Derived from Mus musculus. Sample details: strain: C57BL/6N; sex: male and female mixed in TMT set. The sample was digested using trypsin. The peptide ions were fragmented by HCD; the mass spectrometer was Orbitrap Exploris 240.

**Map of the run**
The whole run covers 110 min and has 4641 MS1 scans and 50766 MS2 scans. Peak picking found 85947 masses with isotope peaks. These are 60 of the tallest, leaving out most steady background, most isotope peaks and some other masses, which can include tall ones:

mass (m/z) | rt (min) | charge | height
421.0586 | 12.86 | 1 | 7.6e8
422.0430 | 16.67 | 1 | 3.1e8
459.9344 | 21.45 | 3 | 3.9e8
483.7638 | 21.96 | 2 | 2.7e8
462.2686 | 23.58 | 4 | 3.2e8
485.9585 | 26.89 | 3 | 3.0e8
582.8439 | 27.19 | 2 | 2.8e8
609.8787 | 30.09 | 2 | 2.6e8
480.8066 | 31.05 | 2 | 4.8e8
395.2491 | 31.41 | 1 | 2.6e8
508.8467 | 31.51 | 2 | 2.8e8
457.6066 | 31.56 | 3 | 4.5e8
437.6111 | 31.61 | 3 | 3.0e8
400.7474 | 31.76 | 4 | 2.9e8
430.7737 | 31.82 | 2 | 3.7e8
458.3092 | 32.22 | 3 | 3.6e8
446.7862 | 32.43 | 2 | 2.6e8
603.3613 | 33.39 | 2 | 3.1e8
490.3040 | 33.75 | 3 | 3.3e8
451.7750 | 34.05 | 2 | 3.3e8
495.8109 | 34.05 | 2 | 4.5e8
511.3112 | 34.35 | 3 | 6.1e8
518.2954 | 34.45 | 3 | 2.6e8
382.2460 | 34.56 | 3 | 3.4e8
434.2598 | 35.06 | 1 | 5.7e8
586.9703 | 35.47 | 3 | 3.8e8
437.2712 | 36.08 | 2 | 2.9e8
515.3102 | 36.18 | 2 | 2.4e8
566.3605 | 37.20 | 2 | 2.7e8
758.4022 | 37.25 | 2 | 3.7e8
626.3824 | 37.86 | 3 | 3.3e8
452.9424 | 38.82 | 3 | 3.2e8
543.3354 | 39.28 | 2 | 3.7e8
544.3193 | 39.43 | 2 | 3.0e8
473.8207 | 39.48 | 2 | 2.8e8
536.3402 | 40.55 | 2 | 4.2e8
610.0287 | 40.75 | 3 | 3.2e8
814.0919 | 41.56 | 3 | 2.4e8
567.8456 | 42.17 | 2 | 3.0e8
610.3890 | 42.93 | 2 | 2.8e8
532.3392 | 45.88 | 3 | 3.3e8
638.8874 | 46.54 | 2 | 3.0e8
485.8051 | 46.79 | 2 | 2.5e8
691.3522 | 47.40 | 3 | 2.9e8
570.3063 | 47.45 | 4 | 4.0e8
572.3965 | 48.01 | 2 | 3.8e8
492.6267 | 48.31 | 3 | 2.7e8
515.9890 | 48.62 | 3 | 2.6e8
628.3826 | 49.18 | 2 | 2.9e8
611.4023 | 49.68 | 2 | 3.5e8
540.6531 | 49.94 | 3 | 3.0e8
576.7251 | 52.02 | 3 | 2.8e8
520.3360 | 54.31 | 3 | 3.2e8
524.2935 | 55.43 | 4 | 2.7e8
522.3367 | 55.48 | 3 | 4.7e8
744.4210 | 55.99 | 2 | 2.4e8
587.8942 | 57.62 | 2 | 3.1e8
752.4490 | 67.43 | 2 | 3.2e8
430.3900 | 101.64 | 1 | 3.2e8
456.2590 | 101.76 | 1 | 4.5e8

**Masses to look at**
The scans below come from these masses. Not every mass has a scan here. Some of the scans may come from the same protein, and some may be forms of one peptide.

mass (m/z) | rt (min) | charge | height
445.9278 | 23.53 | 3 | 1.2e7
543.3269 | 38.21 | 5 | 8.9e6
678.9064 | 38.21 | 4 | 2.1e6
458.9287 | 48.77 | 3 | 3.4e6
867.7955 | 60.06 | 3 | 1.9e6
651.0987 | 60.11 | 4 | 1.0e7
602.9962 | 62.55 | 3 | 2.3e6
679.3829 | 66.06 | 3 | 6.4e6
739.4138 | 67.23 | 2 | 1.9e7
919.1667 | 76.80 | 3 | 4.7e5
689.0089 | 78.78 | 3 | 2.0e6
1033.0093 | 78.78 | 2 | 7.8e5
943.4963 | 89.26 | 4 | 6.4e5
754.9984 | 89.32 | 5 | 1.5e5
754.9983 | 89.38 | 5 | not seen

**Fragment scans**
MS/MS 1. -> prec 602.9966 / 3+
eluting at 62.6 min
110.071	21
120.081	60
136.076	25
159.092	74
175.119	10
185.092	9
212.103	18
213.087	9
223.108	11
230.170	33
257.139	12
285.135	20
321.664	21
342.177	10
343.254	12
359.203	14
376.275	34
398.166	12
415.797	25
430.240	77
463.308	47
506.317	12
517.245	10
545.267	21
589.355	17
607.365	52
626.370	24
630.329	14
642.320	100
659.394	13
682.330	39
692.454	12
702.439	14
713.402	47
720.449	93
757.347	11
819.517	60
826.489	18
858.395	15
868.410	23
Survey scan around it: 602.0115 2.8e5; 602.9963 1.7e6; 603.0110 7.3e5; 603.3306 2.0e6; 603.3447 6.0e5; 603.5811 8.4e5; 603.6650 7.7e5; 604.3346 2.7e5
What each peak is: 110.071 H immonium, 120.081 F immonium, 136.076 Y immonium, 159.092 W immonium, 230.170 cleaved tag, 257.139 a2, 285.135 b2, 376.275 y1, 463.308 y2, 626.370 y3, 682.330 b6, 713.402 y4, 826.489 y5, 868.410 b7
Peptide call: HFPSVNWLISYSK(tmt), probability 99%

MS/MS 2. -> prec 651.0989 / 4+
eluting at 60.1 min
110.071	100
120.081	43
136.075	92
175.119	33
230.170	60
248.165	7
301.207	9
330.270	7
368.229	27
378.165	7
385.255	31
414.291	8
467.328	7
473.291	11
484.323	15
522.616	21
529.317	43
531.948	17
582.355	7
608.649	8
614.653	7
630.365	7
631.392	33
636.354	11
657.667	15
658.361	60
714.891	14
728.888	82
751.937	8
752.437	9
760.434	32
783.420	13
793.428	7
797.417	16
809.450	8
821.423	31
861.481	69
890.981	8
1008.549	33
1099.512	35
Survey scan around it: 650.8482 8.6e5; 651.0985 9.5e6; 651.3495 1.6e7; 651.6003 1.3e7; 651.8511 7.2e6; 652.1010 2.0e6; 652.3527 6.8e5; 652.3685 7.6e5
What each peak is: 110.071 H immonium, 120.081 F immonium, 136.075 Y immonium, 175.119 y1, 230.170 cleaved tag, 301.207 b1, 368.229 y3-NH3, 378.165 int(FTE), 385.255 y3, 414.291 b2, 473.291 int(DK(tmt)), 484.323 y4, 529.317 b3, 531.948 b9+++, 614.653 b11+++, 630.365 a4, 631.392 y5, 636.354 int(YDK(tmt)), 657.667 b12+++, 658.361 b4, 728.888 b8++, 751.937 y10++, 752.437 y10++ isotope, 760.434 y6, 793.428 a5, 797.417 b9++, 809.450 y11++, 821.423 b5, 861.481 y7, 890.981 y12++, 1008.549 y8, 1099.512 b7
Peptide call: (tmt)-ALDEYYDK(tmt)HFTEFVPLR, probability 99%

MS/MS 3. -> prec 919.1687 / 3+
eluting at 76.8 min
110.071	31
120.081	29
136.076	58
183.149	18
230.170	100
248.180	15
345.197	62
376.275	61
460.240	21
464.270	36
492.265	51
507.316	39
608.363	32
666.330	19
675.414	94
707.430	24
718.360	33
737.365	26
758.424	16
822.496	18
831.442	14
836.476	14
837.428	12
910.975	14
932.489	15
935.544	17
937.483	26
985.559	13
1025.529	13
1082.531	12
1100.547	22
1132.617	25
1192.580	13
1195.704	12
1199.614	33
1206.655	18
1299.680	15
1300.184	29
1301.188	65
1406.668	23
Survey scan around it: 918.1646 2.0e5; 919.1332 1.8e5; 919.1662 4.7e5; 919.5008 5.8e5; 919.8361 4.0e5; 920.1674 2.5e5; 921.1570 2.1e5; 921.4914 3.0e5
What each peak is: 120.081 F immonium, 230.170 cleaved tag, 345.197 b1, 376.275 y1, 464.270 a2, 492.265 b2, 507.316 y2, 675.414 y8++, 707.430 y4, 718.360 b4, 831.442 b5, 836.476 y5, 910.975 b12++, 932.489 b6, 935.544 y6, 1132.617 y16++, 1192.580 b8, 1406.668 b10
Peptide call: (tmt)-DFPELTMEVDGK(tmt)VESIMK(tmt), probability 99%

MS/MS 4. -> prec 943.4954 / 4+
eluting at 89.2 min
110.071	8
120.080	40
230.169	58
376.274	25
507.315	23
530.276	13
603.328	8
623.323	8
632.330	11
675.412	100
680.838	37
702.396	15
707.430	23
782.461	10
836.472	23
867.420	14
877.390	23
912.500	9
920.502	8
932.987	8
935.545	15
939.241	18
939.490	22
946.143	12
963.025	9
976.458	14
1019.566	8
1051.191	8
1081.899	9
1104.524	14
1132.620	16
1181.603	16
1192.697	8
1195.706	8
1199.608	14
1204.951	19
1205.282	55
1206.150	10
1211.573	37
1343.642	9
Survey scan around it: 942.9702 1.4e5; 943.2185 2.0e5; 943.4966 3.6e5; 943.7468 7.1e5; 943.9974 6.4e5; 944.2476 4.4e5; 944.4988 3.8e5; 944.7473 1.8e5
Relative to scan 3, this peptide measures about 1015.47 Da heavier. Recurring here: that scan's y1, y2, y4, y5, y6, y8++ and y16++.
What each peak is: 120.080 F immonium, 230.169 cleaved tag, 376.274 y1, 507.315 y2, 530.276 b3, 623.323 b9++, 675.412 y8++, 680.838 b10++, 707.430 y4, 782.461 y10++, 836.472 y5, 867.420 b13++, 877.390 b6, 912.500 y12++, 935.545 y6, 939.241 precursor-NH3++++, 939.490 precursor-NH3++++ isotope, 946.143 b21+++, 963.025 y13++, 976.458 b7, 1019.566 y14++, 1051.191 b24+++, 1104.524 b17++, 1132.620 y16++, 1206.150 y17++, 1211.573 b19++, 1343.642 b10-NH3
Peptide call: (tmt)-GNEMSEVLRDFPELTMEVDGK(tmt)VESIMK(tmt), probability 99%

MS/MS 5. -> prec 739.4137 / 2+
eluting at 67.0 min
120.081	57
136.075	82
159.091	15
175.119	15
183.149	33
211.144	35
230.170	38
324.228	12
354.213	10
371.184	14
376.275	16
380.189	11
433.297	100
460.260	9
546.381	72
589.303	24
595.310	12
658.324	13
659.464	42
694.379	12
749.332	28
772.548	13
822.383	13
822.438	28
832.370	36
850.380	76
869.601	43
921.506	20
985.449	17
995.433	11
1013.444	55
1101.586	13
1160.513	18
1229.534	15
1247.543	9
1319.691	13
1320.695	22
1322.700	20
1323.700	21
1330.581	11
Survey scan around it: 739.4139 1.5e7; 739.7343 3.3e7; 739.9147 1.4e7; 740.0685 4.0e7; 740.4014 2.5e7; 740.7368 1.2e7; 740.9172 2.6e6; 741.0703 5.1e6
What each peak is: 120.081 F immonium, 159.091 W immonium, 175.119 y1, 230.170 cleaved tag, 354.213 y3-NH3, 595.310 b3, 694.379 b4, 822.438 b5, 921.506 b6, 1101.586 y9
Peptide call: (tmt)-FSMVQVWPVR, probability 99%

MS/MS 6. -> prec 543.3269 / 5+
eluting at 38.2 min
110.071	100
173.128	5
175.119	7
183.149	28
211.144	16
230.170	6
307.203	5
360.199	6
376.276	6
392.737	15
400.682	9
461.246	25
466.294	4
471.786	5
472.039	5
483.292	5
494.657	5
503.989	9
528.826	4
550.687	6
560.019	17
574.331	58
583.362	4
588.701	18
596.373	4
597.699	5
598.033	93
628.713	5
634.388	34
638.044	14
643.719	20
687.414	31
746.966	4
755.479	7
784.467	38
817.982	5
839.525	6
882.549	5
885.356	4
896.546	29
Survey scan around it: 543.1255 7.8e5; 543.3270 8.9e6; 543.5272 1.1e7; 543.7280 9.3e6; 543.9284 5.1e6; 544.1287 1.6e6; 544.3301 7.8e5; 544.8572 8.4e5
What each peak is: 110.071 H immonium, 175.119 y1, 183.149 int(LP-CO), 211.144 int(LP), 230.170 cleaved tag, 307.203 b3++, 360.199 y3, 392.737 y7++, 461.246 y4, 466.294 b8+++, 503.989 b9+++, 560.019 b11+++, 574.331 y5, 596.373 b3-NH3, 598.033 b12+++, 643.719 b13+++, 687.414 y6, 746.966 b9-NH3++, 755.479 b9++, 784.467 y7, 839.525 b11++, 896.546 b12++
Peptide call: (tmt)-QVRPVTEK(tmt)LPANHPLLTGQR, probability 99%

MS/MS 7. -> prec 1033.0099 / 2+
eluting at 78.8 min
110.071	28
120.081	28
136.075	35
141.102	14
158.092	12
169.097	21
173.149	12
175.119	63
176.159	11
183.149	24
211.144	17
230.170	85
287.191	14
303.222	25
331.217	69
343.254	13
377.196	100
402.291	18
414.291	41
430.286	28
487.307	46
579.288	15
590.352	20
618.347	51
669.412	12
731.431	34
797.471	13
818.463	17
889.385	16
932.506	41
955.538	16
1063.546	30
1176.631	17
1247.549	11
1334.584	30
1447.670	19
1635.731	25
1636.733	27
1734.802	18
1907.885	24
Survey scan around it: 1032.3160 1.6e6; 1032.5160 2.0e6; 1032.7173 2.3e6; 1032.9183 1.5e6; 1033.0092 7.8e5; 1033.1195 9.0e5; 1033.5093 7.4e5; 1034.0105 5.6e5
What each peak is: 120.081 F immonium, 136.075 Y immonium, 158.092 y1-NH3, 175.119 y1, 230.170 cleaved tag, 303.222 a1, 331.217 b1, 377.196 y3, 402.291 a2, 430.286 b2, 487.307 b3, 590.352 a4, 618.347 b4, 731.431 b5, 818.463 b6, 889.385 y7, 932.506 b7, 1063.546 b8, 1176.631 b9, 1247.549 y10, 1334.584 y11, 1447.670 y12, 1635.731 y14, 1636.733 y14 isotope, 1734.802 y15
Peptide call: (tmt)-TVGMLSNMISFYDMAR, probability 99%

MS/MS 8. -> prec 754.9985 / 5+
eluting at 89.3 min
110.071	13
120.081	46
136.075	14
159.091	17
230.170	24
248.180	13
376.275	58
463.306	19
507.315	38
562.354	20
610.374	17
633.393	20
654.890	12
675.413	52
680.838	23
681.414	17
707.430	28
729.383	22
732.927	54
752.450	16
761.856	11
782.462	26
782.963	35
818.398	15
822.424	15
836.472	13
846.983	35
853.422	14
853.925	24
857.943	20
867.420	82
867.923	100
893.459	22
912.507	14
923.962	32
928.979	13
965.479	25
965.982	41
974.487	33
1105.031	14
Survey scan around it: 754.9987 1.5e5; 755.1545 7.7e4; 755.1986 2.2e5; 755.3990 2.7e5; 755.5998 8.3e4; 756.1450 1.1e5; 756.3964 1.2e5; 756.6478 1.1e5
The same neutral mass as scan 4, in a different charge state and at about the same time. Shared peaks include scan 4's b13++, y1, y2, y4, y5, y8++, y10++ and y12++.
What each peak is: 120.081 F immonium, 230.170 cleaved tag, 376.275 y1, 507.315 y2, 675.413 y8++, 680.838 b10++, 707.430 y4, 732.927 y9++, 782.462 y10++, 782.963 y10++ isotope, 836.472 y5, 846.983 y11++, 867.420 b13++, 867.923 b13++ isotope, 912.507 y12++, 923.962 b14++, 965.479 b15-H2O++, 965.982 b15-H2O++ isotope, 974.487 b15++
Peptide call: (tmt)-GNEMSEVLRDFPELTMEVDGK(tmt)VESIMK(tmt), probability 90%

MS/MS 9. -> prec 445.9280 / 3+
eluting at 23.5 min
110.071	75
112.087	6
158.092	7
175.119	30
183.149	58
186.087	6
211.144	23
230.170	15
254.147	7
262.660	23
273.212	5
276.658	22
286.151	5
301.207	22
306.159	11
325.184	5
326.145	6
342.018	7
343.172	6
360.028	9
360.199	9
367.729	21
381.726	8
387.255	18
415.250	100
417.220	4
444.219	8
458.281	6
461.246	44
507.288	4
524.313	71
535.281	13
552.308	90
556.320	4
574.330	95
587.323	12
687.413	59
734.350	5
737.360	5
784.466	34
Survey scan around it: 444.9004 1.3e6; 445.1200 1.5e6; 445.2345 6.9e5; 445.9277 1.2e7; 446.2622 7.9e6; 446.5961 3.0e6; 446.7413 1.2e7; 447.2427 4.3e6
Relative to scan 6, this peptide measures about 1376.84 Da lighter. Shared peaks include that scan's y1, y3, y4, y5, y6 and y7.
What each peak is: 110.071 H immonium, 112.087 R-NH3 immonium, 158.092 y1-NH3, 175.119 y1, 183.149 int(PL-CO), 186.087 int(GQ), 211.144 int(PL), 230.170 cleaved tag, 273.212 a1, 276.658 b3++, 286.151 y2-NH3, 301.207 b1, 325.184 b4++, 343.172 y3-NH3, 360.199 y3, 381.726 b5++, 387.255 a2, 415.250 b2, 444.219 y4-NH3, 461.246 y4, 524.313 a3, 535.281 b3-NH3, 552.308 b3, 556.320 y5-H2O, 574.330 y5, 687.413 y6, 784.466 y7
Peptide call: (tmt)-ANHPLLTGQR, probability 99%

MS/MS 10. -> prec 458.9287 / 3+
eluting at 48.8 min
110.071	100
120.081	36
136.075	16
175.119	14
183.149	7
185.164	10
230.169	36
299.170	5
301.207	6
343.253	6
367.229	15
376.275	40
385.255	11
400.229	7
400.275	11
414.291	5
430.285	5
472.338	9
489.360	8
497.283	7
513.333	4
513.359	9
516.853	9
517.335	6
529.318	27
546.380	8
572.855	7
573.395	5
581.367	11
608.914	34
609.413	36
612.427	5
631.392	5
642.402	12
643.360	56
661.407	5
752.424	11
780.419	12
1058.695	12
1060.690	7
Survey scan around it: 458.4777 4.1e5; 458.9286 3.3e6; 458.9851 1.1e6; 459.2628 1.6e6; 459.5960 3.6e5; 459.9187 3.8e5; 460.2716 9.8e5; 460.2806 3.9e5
Compared with scan 2, this peptide measures about 1226.60 Da lighter. The peaks in common include scan 2's y1, y3 and y5.
What each peak is: 110.071 H immonium, 120.081 F immonium, 175.119 y1, 230.169 cleaved tag, 299.170 b3-H2O++, 367.229 b1, 385.255 y3, 631.392 y5
Peptide call: (tmt)-HFTEFVPLR, probability 95%

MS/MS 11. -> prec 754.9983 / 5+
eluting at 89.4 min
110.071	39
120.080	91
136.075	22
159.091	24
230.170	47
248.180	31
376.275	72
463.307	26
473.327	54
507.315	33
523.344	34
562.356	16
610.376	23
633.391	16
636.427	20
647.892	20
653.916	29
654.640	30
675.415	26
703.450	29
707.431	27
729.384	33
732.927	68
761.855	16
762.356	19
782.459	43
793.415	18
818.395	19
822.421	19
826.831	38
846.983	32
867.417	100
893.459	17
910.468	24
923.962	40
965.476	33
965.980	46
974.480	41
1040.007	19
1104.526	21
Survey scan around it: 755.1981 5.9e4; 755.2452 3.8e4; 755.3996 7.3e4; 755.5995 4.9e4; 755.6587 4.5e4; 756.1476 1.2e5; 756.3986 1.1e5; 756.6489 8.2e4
Same precursor as scan 8 and at about the same time. Shared peaks include that scan's b15++, y1, y2, y4, y8++, y9++, y10++ and y11++.
What each peak is: 120.080 F immonium, 230.170 cleaved tag, 376.275 y1, 507.315 y2, 675.415 y8++, 707.431 y4, 732.927 y9++, 782.459 y10++, 846.983 y11++, 867.417 b13++, 923.962 b14++, 965.476 b15-H2O++, 965.980 b15-NH3++, 974.480 b15++, 1040.007 b16++, 1104.526 b17++
Peptide call: (tmt)-GNEMSEVLRDFPELTMEVDGK(tmt)VESIMK(tmt), probability 90%

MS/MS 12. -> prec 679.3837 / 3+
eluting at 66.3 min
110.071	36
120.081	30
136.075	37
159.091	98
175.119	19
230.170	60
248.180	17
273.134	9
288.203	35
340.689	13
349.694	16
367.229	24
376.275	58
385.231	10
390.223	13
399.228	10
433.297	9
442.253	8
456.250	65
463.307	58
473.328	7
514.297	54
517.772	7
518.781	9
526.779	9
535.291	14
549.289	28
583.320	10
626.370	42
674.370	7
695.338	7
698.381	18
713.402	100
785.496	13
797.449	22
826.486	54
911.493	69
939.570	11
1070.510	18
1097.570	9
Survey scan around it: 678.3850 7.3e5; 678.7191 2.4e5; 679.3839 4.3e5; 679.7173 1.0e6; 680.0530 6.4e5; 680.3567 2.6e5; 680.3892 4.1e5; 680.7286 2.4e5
Relative to scan 1, the neutral mass is about 229.16 Da heavier. The peaks in common include scan 1's y1, y2, y3, y4 and y5. Moved by the same mass: that scan's b2 to 514.297, b6 to 911.493, b7 to 1097.570.
What each peak is: 110.071 H immonium, 120.081 F immonium, 136.075 Y immonium, 159.091 W immonium, 230.170 cleaved tag, 340.689 b4-H2O++, 349.694 b4++, 367.229 b1, 376.275 y1, 390.223 b5-H2O++, 399.228 b5++, 456.250 b6++, 463.307 y2, 514.297 b2, 549.289 b7++, 626.370 y3, 698.381 b4, 713.402 y4, 797.449 b5, 826.486 y5, 911.493 b6, 939.570 y6, 1097.570 b7
Peptide call: (tmt)-HFPSVNWLISYSK(tmt), probability 99%

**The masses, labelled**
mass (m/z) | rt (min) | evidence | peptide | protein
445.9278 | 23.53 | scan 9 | (tmt)-ANHPLLTGQR | Atp6v1a
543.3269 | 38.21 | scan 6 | (tmt)-QVRPVTEK(tmt)LPANHPLLTGQR | Atp6v1a
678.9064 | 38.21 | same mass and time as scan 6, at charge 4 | (tmt)-QVRPVTEK(tmt)LPANHPLLTGQR | Atp6v1a
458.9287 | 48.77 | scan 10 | (tmt)-HFTEFVPLR | Atp6v1a
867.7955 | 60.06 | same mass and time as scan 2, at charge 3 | (tmt)-ALDEYYDK(tmt)HFTEFVPLR | Atp6v1a
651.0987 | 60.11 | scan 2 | (tmt)-ALDEYYDK(tmt)HFTEFVPLR | Atp6v1a
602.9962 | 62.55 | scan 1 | HFPSVNWLISYSK(tmt) | Atp6v1a
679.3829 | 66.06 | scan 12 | (tmt)-HFPSVNWLISYSK(tmt) | Atp6v1a
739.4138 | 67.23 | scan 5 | (tmt)-FSMVQVWPVR | Atp6v1a
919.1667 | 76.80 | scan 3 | (tmt)-DFPELTMEVDGK(tmt)VESIMK(tmt) | Atp6v1a
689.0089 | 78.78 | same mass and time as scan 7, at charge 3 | (tmt)-TVGMLSNMISFYDMAR | Atp6v1a
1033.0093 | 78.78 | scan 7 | (tmt)-TVGMLSNMISFYDMAR | Atp6v1a
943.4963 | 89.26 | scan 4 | (tmt)-GNEMSEVLRDFPELTMEVDGK(tmt)VESIMK(tmt) | Atp6v1a
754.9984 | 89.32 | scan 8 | (tmt)-GNEMSEVLRDFPELTMEVDGK(tmt)VESIMK(tmt) | Atp6v1a
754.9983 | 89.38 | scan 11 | (tmt)-GNEMSEVLRDFPELTMEVDGK(tmt)VESIMK(tmt) | Atp6v1a

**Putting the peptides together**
- Scans 1, 2, 3, 4, 5, 6, 7, 8, 9, 10, 11 and 12: 9 peptides of V-type proton ATPase catalytic subunit A (Atp6v1a, P50516). These scans cover residues 203-232, 281-307, 444-456, 460-476 and 537-552 of its 617 residues.